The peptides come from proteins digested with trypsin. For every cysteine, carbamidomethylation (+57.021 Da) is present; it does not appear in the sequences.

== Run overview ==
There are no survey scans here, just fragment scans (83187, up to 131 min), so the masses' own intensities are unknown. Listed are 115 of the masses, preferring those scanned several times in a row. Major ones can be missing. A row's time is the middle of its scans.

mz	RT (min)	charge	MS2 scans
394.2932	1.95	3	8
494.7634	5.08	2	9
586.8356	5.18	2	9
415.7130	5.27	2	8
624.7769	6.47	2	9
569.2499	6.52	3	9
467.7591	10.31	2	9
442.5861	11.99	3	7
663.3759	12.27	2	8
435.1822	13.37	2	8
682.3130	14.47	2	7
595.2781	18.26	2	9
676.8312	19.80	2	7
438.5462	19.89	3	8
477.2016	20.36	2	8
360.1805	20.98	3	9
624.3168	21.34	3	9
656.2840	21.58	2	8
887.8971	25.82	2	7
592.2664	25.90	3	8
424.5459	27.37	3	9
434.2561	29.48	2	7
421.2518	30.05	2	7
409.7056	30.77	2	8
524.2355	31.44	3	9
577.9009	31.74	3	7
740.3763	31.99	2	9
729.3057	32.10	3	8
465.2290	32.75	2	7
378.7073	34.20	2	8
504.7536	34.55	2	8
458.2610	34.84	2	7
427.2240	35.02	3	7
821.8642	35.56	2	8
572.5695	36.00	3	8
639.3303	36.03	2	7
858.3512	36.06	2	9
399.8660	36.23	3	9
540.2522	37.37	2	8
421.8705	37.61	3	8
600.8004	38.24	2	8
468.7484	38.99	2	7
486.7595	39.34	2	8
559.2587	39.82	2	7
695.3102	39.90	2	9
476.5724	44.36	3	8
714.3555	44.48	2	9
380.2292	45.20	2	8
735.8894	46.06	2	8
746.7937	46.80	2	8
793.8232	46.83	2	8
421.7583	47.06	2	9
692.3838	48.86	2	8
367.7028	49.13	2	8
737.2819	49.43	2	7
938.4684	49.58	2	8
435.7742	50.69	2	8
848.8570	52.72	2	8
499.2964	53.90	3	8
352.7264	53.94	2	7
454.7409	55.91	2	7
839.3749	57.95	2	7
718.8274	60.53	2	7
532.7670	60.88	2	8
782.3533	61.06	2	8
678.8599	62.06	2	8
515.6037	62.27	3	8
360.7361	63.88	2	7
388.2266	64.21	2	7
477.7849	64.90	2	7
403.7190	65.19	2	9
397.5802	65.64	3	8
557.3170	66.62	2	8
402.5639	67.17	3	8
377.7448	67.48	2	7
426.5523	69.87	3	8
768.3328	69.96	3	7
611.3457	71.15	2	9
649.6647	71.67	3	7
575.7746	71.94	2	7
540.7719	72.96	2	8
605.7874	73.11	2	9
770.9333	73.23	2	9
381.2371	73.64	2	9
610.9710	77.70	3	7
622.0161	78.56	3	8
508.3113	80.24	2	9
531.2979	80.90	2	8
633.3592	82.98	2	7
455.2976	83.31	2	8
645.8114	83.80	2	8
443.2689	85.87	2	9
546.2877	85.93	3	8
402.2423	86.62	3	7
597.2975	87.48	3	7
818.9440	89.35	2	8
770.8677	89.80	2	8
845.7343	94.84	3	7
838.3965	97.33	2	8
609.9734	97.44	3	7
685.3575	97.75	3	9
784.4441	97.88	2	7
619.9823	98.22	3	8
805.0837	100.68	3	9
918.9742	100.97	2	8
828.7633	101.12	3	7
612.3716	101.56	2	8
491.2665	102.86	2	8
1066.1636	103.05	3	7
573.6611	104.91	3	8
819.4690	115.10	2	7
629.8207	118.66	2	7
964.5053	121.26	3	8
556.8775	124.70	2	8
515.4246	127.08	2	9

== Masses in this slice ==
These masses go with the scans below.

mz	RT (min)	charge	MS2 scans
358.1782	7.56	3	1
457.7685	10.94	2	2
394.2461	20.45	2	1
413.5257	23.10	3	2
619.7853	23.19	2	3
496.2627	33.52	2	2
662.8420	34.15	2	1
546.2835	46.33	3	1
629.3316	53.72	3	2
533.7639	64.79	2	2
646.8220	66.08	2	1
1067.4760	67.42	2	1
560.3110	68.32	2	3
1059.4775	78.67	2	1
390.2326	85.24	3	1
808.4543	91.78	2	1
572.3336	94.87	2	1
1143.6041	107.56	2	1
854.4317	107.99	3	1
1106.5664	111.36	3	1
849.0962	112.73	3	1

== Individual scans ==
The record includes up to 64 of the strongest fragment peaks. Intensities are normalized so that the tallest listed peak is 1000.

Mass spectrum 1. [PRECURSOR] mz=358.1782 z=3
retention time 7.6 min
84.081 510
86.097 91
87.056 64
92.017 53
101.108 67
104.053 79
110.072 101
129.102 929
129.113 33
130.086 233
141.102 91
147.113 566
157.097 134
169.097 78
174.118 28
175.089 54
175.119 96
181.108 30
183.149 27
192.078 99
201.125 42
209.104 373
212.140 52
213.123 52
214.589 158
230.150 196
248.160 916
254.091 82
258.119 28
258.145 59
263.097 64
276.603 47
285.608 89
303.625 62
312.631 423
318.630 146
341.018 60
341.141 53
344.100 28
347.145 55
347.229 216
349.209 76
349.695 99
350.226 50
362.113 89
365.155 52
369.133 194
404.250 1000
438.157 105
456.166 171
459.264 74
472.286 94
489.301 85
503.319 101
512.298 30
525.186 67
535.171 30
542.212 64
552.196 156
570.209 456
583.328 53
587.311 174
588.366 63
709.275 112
Candidates:
1. AHCSNVGVTK, very high, 99%
Interpreted peaks:
404.250  y(4)
129.102  y(1)-H2O
248.160  y(2)
147.113  y(1)
84.081  imm(K-NH3)
570.209  b(5)
209.104  b(2)
130.086  y(1)-NH3
347.229  y(3)
230.150  y(2)-H2O
369.133  b(3)
456.166  b(4)
552.196  b(5)-H2O
157.097  VG internal
709.275  b(7)-NH3
438.157  b(4)-H2O
503.319  y(5)
110.072  imm(H)
285.608  b(5)++
362.113  CSN internal
101.108  imm(K)
87.056  imm(N)
542.212  a(5)
258.145  GVT internal
341.141  a(3)
276.603  b(5)-H2O++
201.125  VT internal
181.108  a(2)
174.118  y(3)++
344.100  CSN-H2O internal

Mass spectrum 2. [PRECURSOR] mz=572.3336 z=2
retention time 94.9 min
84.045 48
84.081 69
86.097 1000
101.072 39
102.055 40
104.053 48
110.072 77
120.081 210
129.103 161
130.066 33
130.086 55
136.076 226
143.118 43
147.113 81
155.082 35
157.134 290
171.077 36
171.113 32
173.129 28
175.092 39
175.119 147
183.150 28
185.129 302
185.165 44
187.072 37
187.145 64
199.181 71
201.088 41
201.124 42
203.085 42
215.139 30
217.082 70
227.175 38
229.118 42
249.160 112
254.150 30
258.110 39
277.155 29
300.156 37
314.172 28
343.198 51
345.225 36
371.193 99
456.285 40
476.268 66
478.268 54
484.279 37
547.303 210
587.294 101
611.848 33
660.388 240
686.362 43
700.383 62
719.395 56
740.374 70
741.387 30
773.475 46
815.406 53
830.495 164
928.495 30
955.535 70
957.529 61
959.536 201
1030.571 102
Candidates:
1. IAEGLIAMAVR, very high, 99%
Interpreted peaks:
86.097  imm(L/I)
185.129  b(2)
157.134  a(2)
660.388  y(6)
547.303  y(5)
959.536  y(9)
830.495  y(8)
175.119  y(1)
1030.571  y(10)
371.193  b(4)
199.181  LI-CO internal
476.268  y(4)
343.198  a(4)
84.045  imm(E-H2O)
104.053  imm(M)
773.475  y(7)
143.118  GL-CO internal
203.085  AM internal
201.088  AE internal
102.055  imm(E)
456.285  a(5)
258.110  AEG internal
175.092  AM-CO internal
227.175  LI internal
187.072  EG internal
484.279  b(5)
300.156  EGL internal
345.225  y(3)
171.113  GL internal
314.172  b(3)

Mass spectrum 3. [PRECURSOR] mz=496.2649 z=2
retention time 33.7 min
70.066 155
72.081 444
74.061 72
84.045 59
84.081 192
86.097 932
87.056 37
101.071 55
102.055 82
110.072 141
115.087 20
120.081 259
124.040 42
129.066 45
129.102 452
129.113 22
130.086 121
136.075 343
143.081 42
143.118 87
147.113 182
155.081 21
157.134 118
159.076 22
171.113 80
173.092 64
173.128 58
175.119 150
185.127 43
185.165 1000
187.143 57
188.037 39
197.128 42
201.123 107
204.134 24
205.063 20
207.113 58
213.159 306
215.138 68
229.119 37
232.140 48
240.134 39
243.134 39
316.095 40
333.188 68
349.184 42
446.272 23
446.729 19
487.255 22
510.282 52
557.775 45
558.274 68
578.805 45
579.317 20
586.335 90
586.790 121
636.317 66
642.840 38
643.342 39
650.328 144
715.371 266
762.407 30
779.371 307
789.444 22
Candidates:
1. VIEGM(ox)ITGR, very high, 99%
Interpreted peaks:
185.165  a(2)
86.097  imm(L/I)
72.081  imm(V)
779.371  y(7)
213.159  b(2)
715.371  y(7)-CH4SO
175.119  y(1)
650.328  y(6)
586.335  y(6)-CH4SO
102.055  imm(E)
74.061  imm(T)
215.138  IT internal
333.188  y(3)
84.045  imm(E-H2O)
187.143  IT-CO internal
232.140  y(2)
197.128  IT-H2O internal
243.134  IE internal
446.272  y(4)
159.076  TG internal
129.113  imm(R)
487.255  precursor-H2O++
205.063  GM(ox) internal
446.729  y(8)++

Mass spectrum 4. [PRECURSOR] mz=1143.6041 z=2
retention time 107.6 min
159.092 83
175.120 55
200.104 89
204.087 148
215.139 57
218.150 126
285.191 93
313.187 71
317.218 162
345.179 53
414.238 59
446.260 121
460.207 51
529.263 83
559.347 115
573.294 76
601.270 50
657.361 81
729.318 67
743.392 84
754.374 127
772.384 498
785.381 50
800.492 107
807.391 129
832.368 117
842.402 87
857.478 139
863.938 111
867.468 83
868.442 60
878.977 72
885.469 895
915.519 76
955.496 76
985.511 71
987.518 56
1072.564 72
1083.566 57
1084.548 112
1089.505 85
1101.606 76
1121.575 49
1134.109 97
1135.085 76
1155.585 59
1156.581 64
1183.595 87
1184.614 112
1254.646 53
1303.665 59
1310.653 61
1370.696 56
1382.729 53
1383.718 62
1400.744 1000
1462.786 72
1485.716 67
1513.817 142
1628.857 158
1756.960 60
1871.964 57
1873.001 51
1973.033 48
Candidates:
1. AAGLTDKDIPTTWDQLLEVAK picked at isotope +1, very high, 99%
Interpreted peaks:
1400.744  y(12)
885.469  b(9)
772.384  b(8)
317.218  y(3)
1628.857  y(14)
1513.817  y(13)
857.478  a(9)
807.391  b(15)++
754.374  b(8)-H2O
218.150  y(2)
446.260  y(4)
559.347  y(5)
1184.614  b(12)
863.938  b(16)++
800.492  y(7)
1134.109  precursor-H2O++
285.191  a(4)
200.104  b(3)
529.263  b(6)
159.092  imm(W)
867.468  b(9)-H2O
657.361  b(7)
915.519  y(8)
1101.606  y(9)
878.977  y(15)++
313.187  b(4)
729.318  PTTWDQ internal
1485.716  b(14)
1383.718  y(12)-NH3
1756.960  y(15)
868.442  b(9)-NH3
414.238  b(5)
215.139  LT internal
1871.964  y(16)
1083.566  b(11)
1370.696  b(13)
1382.729  y(12)-H2O
345.179  TDK internal
460.207  TDKD internal
1973.033  y(17)

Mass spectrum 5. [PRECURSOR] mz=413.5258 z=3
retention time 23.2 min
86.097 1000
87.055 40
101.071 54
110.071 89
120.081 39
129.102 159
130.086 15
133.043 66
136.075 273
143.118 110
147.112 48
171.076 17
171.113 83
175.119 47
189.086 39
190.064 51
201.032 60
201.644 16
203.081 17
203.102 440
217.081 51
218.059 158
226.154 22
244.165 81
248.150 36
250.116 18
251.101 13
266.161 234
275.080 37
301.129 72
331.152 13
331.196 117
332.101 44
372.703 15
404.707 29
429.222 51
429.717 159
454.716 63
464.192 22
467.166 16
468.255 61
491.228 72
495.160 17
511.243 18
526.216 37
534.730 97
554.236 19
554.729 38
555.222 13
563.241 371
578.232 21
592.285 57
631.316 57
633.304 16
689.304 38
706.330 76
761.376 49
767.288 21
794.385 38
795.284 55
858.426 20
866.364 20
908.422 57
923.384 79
Candidates:
1. LGCNYYHKPS, very high, 99%
Interpreted peaks:
86.097  imm(L/I)
203.102  y(2)
563.241  y(9)++
136.075  imm(Y)
266.161  HK internal
218.059  GC internal
331.196  y(3)
143.118  a(2)
534.730  y(8)++
110.071  imm(H)
171.113  b(2)
301.129  YH internal
133.043  imm(C(cam))
454.716  y(7)++
468.255  y(4)
631.316  y(5)
592.285  YYHK internal
908.422  y(7)
190.064  GC-CO internal
429.222  YHK internal
332.101  GCN internal
87.055  imm(N)
794.385  y(6)
554.729  y(9)-NH3++
526.216  y(8)-NH3++
275.080  CN internal
464.192  YYH internal
226.154  KP internal
578.232  NYYH internal
554.236  y(9)-H2O++
495.160  GCNY internal

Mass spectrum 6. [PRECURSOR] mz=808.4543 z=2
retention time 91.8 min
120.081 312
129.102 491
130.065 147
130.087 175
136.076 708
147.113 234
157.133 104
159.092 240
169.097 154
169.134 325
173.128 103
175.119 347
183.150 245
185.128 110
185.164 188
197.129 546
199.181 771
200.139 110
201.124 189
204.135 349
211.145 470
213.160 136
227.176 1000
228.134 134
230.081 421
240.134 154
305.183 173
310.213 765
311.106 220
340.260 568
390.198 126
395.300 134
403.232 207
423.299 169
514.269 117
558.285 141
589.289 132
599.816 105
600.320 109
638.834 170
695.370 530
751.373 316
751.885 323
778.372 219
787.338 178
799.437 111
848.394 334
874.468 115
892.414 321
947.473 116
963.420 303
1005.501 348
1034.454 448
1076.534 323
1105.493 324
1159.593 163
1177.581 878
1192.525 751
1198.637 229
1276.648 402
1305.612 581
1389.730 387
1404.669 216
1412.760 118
Candidates: unassigned

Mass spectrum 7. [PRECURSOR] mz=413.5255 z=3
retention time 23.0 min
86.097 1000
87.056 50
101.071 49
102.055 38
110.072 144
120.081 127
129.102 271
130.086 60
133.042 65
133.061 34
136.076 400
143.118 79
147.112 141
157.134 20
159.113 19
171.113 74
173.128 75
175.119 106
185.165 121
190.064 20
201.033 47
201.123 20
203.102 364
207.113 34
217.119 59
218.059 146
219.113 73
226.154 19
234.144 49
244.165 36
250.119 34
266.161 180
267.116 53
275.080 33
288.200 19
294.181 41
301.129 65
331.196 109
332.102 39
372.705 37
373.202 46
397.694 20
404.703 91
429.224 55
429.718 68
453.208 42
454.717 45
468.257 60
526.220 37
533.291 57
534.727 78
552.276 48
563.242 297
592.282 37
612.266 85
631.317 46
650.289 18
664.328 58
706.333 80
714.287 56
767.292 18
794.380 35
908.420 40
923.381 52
Same precursor as scan 5 and at about the same time. The peaks in common include scan 5's y(3), y(4), y(5), y(6), y(7), y(7)++, y(8)++ and y(9)++.
Candidates:
1. LGCNYYHKPS, very high, 99%
Interpreted peaks:
86.097  imm(L/I)
136.076  imm(Y)
203.102  y(2)
563.242  y(9)++
266.161  HK internal
218.059  GC internal
110.072  imm(H)
331.196  y(3)
143.118  a(2)
534.727  y(8)++
171.113  b(2)
301.129  YH internal
133.042  imm(C(cam))
468.257  y(4)
429.224  YHK internal
87.056  imm(N)
631.317  y(5)
454.717  y(7)++
908.420  y(7)
332.102  GCN internal
526.220  y(8)-NH3++
592.282  YYHK internal
794.380  y(6)
275.080  CN internal
190.064  GC-CO internal
397.694  y(6)++
226.154  KP internal

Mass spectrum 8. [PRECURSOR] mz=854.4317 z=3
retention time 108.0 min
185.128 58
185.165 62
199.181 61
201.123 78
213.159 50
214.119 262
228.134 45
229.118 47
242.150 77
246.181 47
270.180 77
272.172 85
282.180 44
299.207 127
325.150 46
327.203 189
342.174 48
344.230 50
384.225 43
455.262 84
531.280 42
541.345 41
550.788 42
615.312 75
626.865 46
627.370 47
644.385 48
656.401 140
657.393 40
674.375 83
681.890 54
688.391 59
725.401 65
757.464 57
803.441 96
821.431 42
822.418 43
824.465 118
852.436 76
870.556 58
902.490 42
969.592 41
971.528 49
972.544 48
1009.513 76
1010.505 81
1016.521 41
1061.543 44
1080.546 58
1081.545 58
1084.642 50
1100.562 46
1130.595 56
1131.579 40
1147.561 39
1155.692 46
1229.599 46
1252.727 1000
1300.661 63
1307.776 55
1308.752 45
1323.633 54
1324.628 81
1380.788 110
Candidates:
1. TGRPALEVFEEAMNNVM(ox)PALEVK, very high, 98%
Interpreted peaks:
656.401  y(6)
824.465  b(8)
803.441  y(7)
615.312  b(11)++
725.401  b(7)
1300.661  b(12)
1130.595  y(10)
971.528  b(9)
246.181  y(2)
1229.599  b(11)
1100.562  b(10)
902.490  y(8)
550.788  b(10)++
541.345  y(5)-H2O

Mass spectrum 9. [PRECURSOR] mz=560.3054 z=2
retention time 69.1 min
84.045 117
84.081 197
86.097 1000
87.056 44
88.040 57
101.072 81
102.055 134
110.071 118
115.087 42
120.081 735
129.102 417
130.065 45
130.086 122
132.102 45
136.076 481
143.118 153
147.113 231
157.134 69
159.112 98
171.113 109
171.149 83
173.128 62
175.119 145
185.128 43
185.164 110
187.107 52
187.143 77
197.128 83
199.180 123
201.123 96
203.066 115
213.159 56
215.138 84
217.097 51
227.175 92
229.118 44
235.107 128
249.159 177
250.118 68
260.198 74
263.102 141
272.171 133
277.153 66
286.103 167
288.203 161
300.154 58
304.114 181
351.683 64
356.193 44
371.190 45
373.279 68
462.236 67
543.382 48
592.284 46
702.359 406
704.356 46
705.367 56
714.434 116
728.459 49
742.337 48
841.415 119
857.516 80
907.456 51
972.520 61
Candidates:
1. FDENAAVIIK, very high, 99%
Interpreted peaks:
86.097  imm(L/I)
120.081  imm(F)
129.102  y(1)-H2O
147.113  y(1)
84.081  imm(K-NH3)
263.102  b(2)
102.055  imm(E)
235.107  a(2)
130.086  y(1)-NH3
84.045  imm(E-H2O)
857.516  y(8)
260.198  y(2)
373.279  y(3)
972.520  y(9)
88.040  imm(D)
728.459  y(7)
543.382  y(5)
356.193  NAAV internal
87.056  imm(N)

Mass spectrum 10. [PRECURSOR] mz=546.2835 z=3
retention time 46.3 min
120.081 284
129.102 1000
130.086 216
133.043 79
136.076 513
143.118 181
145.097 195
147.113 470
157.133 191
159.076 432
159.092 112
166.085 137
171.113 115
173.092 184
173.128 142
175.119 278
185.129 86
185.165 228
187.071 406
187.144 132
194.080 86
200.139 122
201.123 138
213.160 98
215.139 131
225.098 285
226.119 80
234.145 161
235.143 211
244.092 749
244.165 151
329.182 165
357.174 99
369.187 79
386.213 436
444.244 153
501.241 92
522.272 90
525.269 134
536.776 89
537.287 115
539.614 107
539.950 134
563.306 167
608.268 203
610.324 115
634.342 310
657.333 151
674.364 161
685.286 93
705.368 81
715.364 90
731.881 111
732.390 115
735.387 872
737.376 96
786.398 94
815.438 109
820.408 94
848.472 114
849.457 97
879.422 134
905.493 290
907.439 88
Candidates:
1. ATDKAVEALKDMSQK picked at isotope +2, high, 90%
Interpreted peaks:
129.102  y(1)-H2O
147.113  y(1)
130.086  y(1)-NH3
608.268  y(5)
145.097  a(2)
173.092  b(2)
674.364  y(12)++
539.950  precursor-NH3+++
525.269  y(9)++
610.324  y(11)++
731.881  y(13)++
539.614  precursor-H2O+++
849.457  y(7)
786.398  b(8)
715.364  b(7)

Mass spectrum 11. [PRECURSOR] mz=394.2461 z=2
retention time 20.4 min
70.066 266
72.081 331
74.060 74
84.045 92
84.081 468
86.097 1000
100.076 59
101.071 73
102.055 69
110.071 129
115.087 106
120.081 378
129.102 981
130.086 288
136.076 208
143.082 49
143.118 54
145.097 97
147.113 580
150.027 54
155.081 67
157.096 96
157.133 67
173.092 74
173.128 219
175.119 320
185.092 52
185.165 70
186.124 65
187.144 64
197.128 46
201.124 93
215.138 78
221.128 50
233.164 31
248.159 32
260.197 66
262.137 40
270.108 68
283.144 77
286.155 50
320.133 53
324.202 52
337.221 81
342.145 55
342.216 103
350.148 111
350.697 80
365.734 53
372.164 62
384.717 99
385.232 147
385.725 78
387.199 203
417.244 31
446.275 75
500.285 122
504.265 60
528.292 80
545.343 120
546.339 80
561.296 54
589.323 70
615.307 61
Candidates:
1. GGKVWIK, very high, 99%
Interpreted peaks:
86.097  imm(L/I)
129.102  y(1)-H2O
147.113  y(1)
84.081  imm(K-NH3)
72.081  imm(V)
130.086  y(1)-NH3
545.343  y(4)
342.216  b(4)
337.221  y(5)++
528.292  b(5)
385.725  precursor-NH3++
446.275  y(3)
260.197  y(2)
365.734  y(6)++
324.202  b(4)-H2O

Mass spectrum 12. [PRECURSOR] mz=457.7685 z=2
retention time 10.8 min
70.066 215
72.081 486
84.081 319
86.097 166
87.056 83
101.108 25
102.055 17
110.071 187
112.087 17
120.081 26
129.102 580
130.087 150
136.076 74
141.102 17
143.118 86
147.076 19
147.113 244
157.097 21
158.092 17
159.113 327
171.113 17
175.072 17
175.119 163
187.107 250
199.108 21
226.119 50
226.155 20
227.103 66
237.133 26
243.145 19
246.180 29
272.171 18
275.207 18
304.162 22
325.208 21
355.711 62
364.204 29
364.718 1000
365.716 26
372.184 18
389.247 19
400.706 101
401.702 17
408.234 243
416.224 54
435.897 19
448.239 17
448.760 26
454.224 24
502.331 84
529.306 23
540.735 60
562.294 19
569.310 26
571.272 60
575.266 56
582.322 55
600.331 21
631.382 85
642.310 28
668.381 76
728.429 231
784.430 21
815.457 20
Candidates:
1. VSPELNKK, very high, 99%
Interpreted peaks:
364.718  y(6)++
129.102  y(1)-H2O
72.081  imm(V)
159.113  a(2)
84.081  imm(K-NH3)
187.107  b(2)
147.113  y(1)
408.234  y(7)++
728.429  y(6)
70.066  imm(P)
86.097  imm(L/I)
130.087  y(1)-NH3
631.382  y(5)
502.331  y(4)
87.056  imm(N)
227.103  PE internal
355.711  y(6)-H2O++
582.322  PELNK internal
448.760  precursor-H2O++
101.108  imm(K)
199.108  PE-CO internal
815.457  y(7)
243.145  NK internal
389.247  y(3)
275.207  y(2)
102.055  imm(E)

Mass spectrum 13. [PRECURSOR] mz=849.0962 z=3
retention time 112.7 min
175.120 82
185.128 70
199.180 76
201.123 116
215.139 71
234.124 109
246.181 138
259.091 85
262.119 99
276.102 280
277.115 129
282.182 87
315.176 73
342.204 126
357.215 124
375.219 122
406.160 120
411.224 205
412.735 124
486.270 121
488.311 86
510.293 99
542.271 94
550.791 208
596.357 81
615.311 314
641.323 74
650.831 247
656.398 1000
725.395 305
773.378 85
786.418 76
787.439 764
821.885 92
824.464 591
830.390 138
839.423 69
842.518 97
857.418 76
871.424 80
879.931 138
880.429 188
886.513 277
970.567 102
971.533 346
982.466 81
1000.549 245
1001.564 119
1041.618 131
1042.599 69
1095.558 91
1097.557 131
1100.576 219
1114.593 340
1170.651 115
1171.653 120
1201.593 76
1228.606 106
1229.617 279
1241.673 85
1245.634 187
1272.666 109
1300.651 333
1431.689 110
Compared with scan 8, the neutral mass is about 16.01 Da lighter. The peaks in common include that scan's b(9), b(10), b(10)++, b(11), b(11)++, b(12), y(2) and y(6). Shifted by that mass: that scan's y(7) to 787.439, y(10) to 1114.593.
Candidates:
1. TGRPALEVFEEAMNNVMPALEVK, very high, 99%
Interpreted peaks:
656.398  y(6)
787.439  y(7)
824.464  b(8)
971.533  b(9)
1114.593  y(10)
1300.651  b(12)
615.311  b(11)++
725.395  b(7)
1229.617  b(11)
886.513  y(8)
650.831  b(12)++
1000.549  y(9)
1100.576  b(10)
550.791  b(10)++
411.224  PALE internal
880.429  b(16)++ 13C
1245.634  y(11)
879.931  b(16)++
246.181  y(2)
830.390  b(15)++
1097.557  y(10)-NH3
342.204  LEV internal
357.215  y(3)-H2O
412.735  b(8)++
375.219  y(3)
486.270  b(9)++
406.160  FEE internal
1431.689  b(13)
1272.666  a(12)
1228.606  y(11)-NH3
510.293  PALEV internal
542.271  b(10)-NH3++
821.885  b(15)-NH3++
282.182  PAL internal
488.311  y(4)
259.091  EE internal
773.378  b(14)++
596.357  b(6)
871.424  b(16)-NH3++
315.176  b(3)
185.128  AL internal

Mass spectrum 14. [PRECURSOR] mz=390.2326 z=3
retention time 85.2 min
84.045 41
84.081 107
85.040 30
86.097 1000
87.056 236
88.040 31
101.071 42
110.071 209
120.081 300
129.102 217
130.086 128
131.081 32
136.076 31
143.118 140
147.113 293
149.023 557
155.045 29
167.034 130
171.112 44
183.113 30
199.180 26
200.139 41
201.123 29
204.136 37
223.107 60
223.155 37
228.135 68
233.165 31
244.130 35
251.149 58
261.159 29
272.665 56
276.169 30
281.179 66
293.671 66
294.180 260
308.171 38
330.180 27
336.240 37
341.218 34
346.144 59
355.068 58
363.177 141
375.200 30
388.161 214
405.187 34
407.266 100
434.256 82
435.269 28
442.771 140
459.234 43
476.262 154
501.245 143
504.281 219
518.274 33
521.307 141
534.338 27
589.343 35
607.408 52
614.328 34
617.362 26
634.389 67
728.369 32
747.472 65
Candidates:
1. NGIHIINLFK, very high, 99%
Interpreted peaks:
86.097  imm(L/I)
120.081  imm(F)
147.113  y(1)
294.180  y(2)
87.056  a(1)
504.281  y(4)-NH3
129.102  y(1)-H2O
110.071  imm(H)
521.307  y(4)
143.118  GI-CO internal
442.771  y(7)++
130.086  y(1)-NH3
84.081  imm(K-NH3)
407.266  y(3)
434.256  y(7)-NH3++
228.135  IN internal
634.389  y(5)
747.472  y(6)
251.149  IH internal
171.112  GI internal
200.139  IN-CO internal
308.171  GIH internal
223.155  IH-CO internal
204.136  y(3)++
341.218  IIN internal
405.187  b(4)-NH3
518.274  b(5)-NH3
375.200  NLF internal
276.169  y(2)-H2O
155.045  b(2)-NH3
261.159  y(4)++
617.362  y(5)-NH3

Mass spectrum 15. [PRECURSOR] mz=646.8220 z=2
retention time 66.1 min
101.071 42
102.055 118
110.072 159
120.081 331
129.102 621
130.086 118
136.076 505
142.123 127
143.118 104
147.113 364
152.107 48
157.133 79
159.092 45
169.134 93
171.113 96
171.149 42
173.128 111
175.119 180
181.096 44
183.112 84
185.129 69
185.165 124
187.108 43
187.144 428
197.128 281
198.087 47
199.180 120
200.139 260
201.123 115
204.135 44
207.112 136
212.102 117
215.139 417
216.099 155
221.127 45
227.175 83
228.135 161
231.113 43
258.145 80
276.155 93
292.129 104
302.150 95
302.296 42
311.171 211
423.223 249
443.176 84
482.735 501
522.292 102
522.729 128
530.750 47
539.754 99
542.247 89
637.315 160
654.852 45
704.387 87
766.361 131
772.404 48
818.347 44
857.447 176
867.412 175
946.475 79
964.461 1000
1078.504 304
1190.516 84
Candidates:
1. LTNPTEDVFEK, very high, 99%
Interpreted peaks:
964.461  y(8)
129.102  y(1)-H2O
482.735  y(8)++
187.144  a(2)
215.139  b(2)
147.113  y(1)
120.081  imm(F)
1078.504  y(9)
197.128  b(2)-H2O
423.223  y(3)
311.171  b(3)-H2O
867.412  y(7)
637.315  y(5)
216.099  TN internal
766.361  y(6)
102.055  imm(E)
130.086  y(1)-NH3
212.102  NP internal
522.292  y(4)
539.754  y(9)++
276.155  y(2)
542.247  PTEDV internal
443.176  PTED internal
258.145  y(2)-H2O
530.750  y(9)-H2O++
198.087  TN-H2O internal

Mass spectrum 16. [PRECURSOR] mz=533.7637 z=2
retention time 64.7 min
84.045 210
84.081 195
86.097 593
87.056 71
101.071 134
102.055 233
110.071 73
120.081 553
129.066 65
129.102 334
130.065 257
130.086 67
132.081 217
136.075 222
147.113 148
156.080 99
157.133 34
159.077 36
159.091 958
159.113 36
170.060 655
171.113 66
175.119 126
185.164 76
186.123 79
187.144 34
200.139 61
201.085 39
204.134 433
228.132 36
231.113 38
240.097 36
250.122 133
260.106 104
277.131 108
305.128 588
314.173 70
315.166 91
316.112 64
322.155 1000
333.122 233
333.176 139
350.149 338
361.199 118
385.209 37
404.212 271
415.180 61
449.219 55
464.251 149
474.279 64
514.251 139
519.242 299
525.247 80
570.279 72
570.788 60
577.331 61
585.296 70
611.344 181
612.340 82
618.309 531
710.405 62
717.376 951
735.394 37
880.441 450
Candidates:
1. WYVVDAEGK, very high, 99%
Interpreted peaks:
322.155  a(2)
159.091  imm(W)
717.376  y(7)
618.309  y(6)
880.441  y(8)
204.134  y(2)
350.149  b(2)
129.102  y(1)-H2O
519.242  y(5)
404.212  y(4)
102.055  imm(E)
136.075  imm(Y)
84.045  imm(E-H2O)
84.081  imm(K-NH3)
147.113  y(1)
333.176  y(3)
315.166  y(3)-H2O
525.247  precursor-NH3++
186.123  y(2)-H2O
314.173  VVD internal
130.086  y(1)-NH3
316.112  DAE internal
415.180  VDAE internal
449.219  b(3)
201.085  AE internal
385.209  VVDA internal

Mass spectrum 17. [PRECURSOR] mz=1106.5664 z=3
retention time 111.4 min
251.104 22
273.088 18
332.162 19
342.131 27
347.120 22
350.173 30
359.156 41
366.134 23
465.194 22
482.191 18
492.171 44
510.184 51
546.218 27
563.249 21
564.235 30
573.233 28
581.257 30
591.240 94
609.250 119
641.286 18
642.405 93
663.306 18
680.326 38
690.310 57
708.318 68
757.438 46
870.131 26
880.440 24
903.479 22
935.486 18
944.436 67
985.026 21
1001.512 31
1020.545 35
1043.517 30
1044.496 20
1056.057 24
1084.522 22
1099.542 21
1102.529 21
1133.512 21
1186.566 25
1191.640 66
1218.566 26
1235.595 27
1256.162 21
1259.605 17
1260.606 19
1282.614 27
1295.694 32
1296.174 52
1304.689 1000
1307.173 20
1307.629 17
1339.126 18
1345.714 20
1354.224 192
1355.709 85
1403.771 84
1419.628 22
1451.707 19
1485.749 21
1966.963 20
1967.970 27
Candidates:
1. GSDSYVVPEGITAAVEGNEIVLTAADDLRPTR picked at isotope +2, high, 90%
Interpreted peaks:
1304.689  y(25)++
1354.224  y(26)++
609.250  b(6)
591.240  b(6)-H2O
642.405  y(5)
1403.771  y(27)++
708.318  b(7)
1191.640  y(23)++
690.310  b(7)-H2O
1296.174  y(25)-NH3++
510.184  b(5)
757.438  y(6)
492.171  b(5)-H2O
359.156  TAAD internal
680.326  a(7)
1020.545  y(19)++
1295.694  y(25)-H2O++
581.257  a(6)
350.173  SYV internal
1056.057  y(20)++
347.120  b(4)
251.104  SY internal
985.026  y(18)++
1256.162  y(24)++
1345.714  y(26)-NH3++
332.162  SYV-H2O internal
935.486  y(17)++
482.191  a(5)

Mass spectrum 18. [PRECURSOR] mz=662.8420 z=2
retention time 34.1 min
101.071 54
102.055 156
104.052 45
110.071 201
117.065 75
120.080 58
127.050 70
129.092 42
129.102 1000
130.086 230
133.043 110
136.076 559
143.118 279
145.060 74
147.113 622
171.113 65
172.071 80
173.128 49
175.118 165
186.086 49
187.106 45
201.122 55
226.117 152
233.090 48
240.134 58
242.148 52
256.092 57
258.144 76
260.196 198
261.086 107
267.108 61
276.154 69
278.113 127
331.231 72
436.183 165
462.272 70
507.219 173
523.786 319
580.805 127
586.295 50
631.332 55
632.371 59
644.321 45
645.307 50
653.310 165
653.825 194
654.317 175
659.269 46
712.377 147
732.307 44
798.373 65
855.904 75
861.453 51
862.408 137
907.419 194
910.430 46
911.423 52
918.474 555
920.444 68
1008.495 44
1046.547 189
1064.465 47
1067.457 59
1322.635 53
Candidates:
1. YNKGNDAVMALK picked at isotope +1, very high, 99%
Interpreted peaks:
129.102  y(1)-H2O
147.113  y(1)
136.076  imm(Y)
918.474  y(9)
523.786  y(10)++
143.118  AV-CO internal
130.086  y(1)-NH3
260.196  y(2)
653.825  precursor-NH3++
1046.547  y(10)
862.408  b(8)
580.805  y(11)++
278.113  b(2)
261.086  b(2)-NH3
172.071  GN internal
331.231  y(3)
462.272  y(4)
171.113  AV internal
632.371  y(6)
861.453  y(8)
1064.465  b(10)
104.052  imm(M)

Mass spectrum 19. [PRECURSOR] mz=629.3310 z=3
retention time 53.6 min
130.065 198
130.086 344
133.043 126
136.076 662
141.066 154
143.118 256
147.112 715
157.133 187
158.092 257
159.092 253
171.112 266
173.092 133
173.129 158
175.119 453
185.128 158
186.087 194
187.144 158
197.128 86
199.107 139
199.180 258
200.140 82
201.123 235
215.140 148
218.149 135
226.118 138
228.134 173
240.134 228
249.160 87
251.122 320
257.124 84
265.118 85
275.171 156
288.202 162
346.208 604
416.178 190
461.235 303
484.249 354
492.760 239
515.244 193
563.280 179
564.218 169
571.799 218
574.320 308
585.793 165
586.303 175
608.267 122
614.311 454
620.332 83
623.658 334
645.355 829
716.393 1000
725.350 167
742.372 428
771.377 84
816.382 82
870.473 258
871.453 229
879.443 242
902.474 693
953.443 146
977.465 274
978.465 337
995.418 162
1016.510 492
Candidates:
1. KGDDVVQKNWAAIDAGAK, very high, 99%
Interpreted peaks:
716.393  y(8)
645.355  y(7)
147.112  y(1)
902.474  y(9)
346.208  y(4)
1016.510  y(10)
614.311  b(6)
742.372  b(7)
484.249  b(9)-NH3++
130.086  y(1)-NH3
623.658  precursor-NH3+++
574.320  y(6)
461.235  y(5)
870.473  b(8)
159.092  imm(W)
879.443  y(17)++
492.760  b(9)++
201.123  y(2)-NH3
515.244  b(5)
416.178  b(4)
157.133  AI-CO internal
228.134  VQ internal
725.350  b(7)-NH3
585.793  b(10)++
185.128  AI internal
275.171  y(3)
218.149  y(2)
200.140  y(2)-H2O

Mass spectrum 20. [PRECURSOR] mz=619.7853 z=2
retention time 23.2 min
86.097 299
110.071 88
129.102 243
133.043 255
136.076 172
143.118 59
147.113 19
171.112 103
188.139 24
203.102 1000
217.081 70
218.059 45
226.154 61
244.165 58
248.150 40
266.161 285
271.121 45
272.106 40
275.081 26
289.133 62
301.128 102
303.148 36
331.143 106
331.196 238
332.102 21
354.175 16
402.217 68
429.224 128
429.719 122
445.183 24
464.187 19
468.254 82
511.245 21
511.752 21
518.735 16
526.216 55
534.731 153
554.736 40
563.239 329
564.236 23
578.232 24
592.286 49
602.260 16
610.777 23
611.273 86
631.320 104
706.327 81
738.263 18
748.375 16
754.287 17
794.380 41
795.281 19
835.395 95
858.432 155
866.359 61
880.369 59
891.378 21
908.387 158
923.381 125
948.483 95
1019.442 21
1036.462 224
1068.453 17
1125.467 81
The same neutral mass as scan 5, at another charge and at about the same time. Recurring here: scan 5's b(2), y(2), y(3), y(4), y(5), y(6), y(8)++ and y(9)++.
Candidates:
1. LGCNYYHKPS, very high, 99%
Interpreted peaks:
203.102  y(2)
563.239  y(9)++
86.097  imm(L/I)
266.161  HK internal
133.043  imm(C(cam))
331.196  y(3)
1036.462  b(8)
136.076  imm(Y)
534.731  y(8)++
429.224  YHK internal
331.143  b(3)
631.320  y(5)
171.112  b(2)
301.128  YH internal
110.071  imm(H)
611.273  precursor-NH3++
468.254  y(4)
1125.467  y(9)
226.154  KP internal
143.118  a(2)
526.216  y(8)-NH3++
592.286  YYHK internal
218.059  GC internal
794.380  y(6)
303.148  a(3)
275.081  CN internal
445.183  b(4)
578.232  NYYH internal
610.777  precursor-H2O++
332.102  GCN internal
1019.442  b(8)-NH3
1068.453  y(8)
754.287  b(6)-NH3
518.735  b(8)++

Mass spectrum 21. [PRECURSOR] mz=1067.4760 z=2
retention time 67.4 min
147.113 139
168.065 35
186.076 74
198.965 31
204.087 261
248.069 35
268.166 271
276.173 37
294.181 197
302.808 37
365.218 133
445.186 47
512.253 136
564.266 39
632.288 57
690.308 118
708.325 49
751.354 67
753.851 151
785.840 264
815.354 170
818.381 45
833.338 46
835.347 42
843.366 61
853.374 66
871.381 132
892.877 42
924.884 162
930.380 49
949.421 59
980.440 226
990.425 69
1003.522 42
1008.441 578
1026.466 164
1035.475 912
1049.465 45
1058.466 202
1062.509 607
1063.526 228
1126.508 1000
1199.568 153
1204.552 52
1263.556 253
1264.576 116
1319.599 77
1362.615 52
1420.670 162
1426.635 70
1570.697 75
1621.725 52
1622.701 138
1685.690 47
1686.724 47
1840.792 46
Candidates:
1. ATLYDGSYHPVDSSEM(ox)AFK, very high, 99%
Interpreted peaks:
1126.508  y(10)
1035.475  precursor-CH4SO++
1062.509  y(10)-CH4SO
1008.441  b(9)
268.166  b(3)-H2O
785.840  y(14)++
1263.556  y(11)
980.440  a(9)
1058.466  precursor-H2O++
294.181  y(2)
815.354  y(7)
924.884  y(16)++
1199.568  y(11)-CH4SO
753.851  y(14)-CH4SO++
147.113  y(1)
1622.701  b(15)
512.253  y(4)
365.218  y(3)
871.381  b(8)
690.308  b(7)-H2O
1319.599  b(12)
1570.697  y(14)
1426.635  y(12)
990.425  b(9)-H2O
853.374  b(8)-H2O
843.366  y(15)++
632.288  y(11)++
1204.552  b(11)
708.325  b(7)
930.380  y(8)
1685.690  y(15)
445.186  GSYH internal
1840.792  b(17)
564.266  b(5)
276.173  y(2)-H2O

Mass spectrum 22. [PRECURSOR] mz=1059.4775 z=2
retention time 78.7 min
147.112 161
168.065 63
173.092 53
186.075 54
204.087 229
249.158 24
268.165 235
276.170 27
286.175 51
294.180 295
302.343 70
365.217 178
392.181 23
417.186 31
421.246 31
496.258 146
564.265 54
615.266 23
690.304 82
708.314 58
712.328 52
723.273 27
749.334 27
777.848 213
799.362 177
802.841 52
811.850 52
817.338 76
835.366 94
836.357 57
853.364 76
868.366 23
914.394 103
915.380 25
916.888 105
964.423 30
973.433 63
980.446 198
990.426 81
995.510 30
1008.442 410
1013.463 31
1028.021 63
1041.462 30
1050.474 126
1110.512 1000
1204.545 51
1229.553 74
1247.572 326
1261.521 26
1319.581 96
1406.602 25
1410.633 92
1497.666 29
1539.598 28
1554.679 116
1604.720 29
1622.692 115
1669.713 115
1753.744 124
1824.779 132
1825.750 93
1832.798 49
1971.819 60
Compared with scan 21, the neutral mass is about 16.00 Da lighter. The peaks in common include that scan's b(7), b(9), b(11), b(12), b(15), y(1), y(2) and y(3). Shifted by that mass: that scan's b(17) to 1824.779, y(4) to 496.258, y(7) to 799.362, y(8) to 914.394, y(10) to 1110.512.
Candidates:
1. ATLYDGSYHPVDSSEMAFK, very high, 99%
Interpreted peaks:
1110.512  y(10)
1008.442  b(9)
1247.572  y(11)
294.180  y(2)
268.165  b(3)-H2O
777.848  y(14)++
980.446  a(9)
365.217  y(3)
799.362  y(7)
147.112  y(1)
496.258  y(4)
1824.779  b(17)
1050.474  precursor-H2O++
1753.744  b(16)
1554.679  y(14)
1622.692  b(15)
1669.713  y(15)
916.888  y(16)++
914.394  y(8)
1319.581  b(12)
835.366  y(15)++
1410.633  y(12)
690.304  b(7)-H2O
990.426  b(9)-H2O
853.364  b(8)-H2O
1229.553  y(11)-H2O
973.433  y(17)++
1971.819  b(18)
708.314  b(7)
564.265  b(5)
173.092  b(2)
811.850  b(15)++
712.328  y(6)
802.841  b(15)-H2O++
286.175  b(3)
1204.545  b(11)
1832.798  y(16)
1013.463  y(9)
964.423  y(17)-H2O++
1497.666  y(13)
276.170  y(2)-H2O
749.334  y(13)++
1406.602  b(13)
392.181  LYD internal
868.366  b(16)-H2O++

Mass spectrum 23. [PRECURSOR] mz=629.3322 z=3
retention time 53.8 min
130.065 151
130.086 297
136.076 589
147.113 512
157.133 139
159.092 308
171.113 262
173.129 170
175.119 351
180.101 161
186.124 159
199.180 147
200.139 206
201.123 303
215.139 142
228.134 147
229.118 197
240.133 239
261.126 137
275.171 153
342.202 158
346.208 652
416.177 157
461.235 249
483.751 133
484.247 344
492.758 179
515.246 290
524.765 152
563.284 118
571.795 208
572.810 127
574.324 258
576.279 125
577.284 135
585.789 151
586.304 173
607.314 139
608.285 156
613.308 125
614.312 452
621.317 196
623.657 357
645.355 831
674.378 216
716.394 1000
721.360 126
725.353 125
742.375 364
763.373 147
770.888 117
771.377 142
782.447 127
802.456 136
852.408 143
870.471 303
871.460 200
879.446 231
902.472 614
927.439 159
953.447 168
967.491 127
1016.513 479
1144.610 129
Same precursor as scan 19 and at about the same time. Recurring here: scan 19's y(4), y(5), y(6), y(7), y(8), y(9), y(10) and y(17)++.
Candidates:
1. KGDDVVQKNWAAIDAGAK, very high, 99%
Interpreted peaks:
716.394  y(8)
645.355  y(7)
346.208  y(4)
902.472  y(9)
147.113  y(1)
1016.513  y(10)
614.312  b(6)
742.375  b(7)
623.657  precursor-NH3+++
484.247  b(9)-NH3++
159.092  imm(W)
201.123  y(2)-NH3
870.471  b(8)
130.086  y(1)-NH3
515.246  b(5)
574.324  y(6)
461.235  y(5)
879.446  y(17)++
200.139  y(2)-H2O
229.118  ID internal
621.317  b(11)++
492.758  b(9)++
186.124  b(2)
416.177  b(4)
275.171  y(3)
228.134  VQ internal
577.284  b(10)-NH3++
483.751  b(9)-H2O++
1144.610  y(11)
967.491  b(9)-NH3
572.810  y(11)++
725.353  b(7)-NH3
770.888  b(14)++

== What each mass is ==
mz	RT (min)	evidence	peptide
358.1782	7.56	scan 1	AHCSNVGVTK
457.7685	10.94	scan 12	VSPELNKK
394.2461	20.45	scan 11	GGKVWIK
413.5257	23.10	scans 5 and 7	LGCNYYHKPS
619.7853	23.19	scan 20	LGCNYYHKPS
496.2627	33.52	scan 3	VIEGM(ox)ITGR
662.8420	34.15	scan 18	YNKGNDAVMALK picked at isotope +1
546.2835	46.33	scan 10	ATDKAVEALKDMSQK picked at isotope +2
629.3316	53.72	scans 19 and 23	KGDDVVQKNWAAIDAGAK
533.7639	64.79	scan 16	WYVVDAEGK
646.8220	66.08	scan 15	LTNPTEDVFEK
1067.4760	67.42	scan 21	ATLYDGSYHPVDSSEM(ox)AFK
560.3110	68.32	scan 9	FDENAAVIIK
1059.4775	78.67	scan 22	ATLYDGSYHPVDSSEMAFK
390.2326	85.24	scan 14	NGIHIINLFK
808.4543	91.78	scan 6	not assigned
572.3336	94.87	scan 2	IAEGLIAMAVR
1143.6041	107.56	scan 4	AAGLTDKDIPTTWDQLLEVAK picked at isotope +1
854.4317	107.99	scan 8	TGRPALEVFEEAMNNVM(ox)PALEVK
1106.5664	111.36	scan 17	GSDSYVVPEGITAAVEGNEIVLTAADDLRPTR picked at isotope +2
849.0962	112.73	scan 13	TGRPALEVFEEAMNNVMPALEVK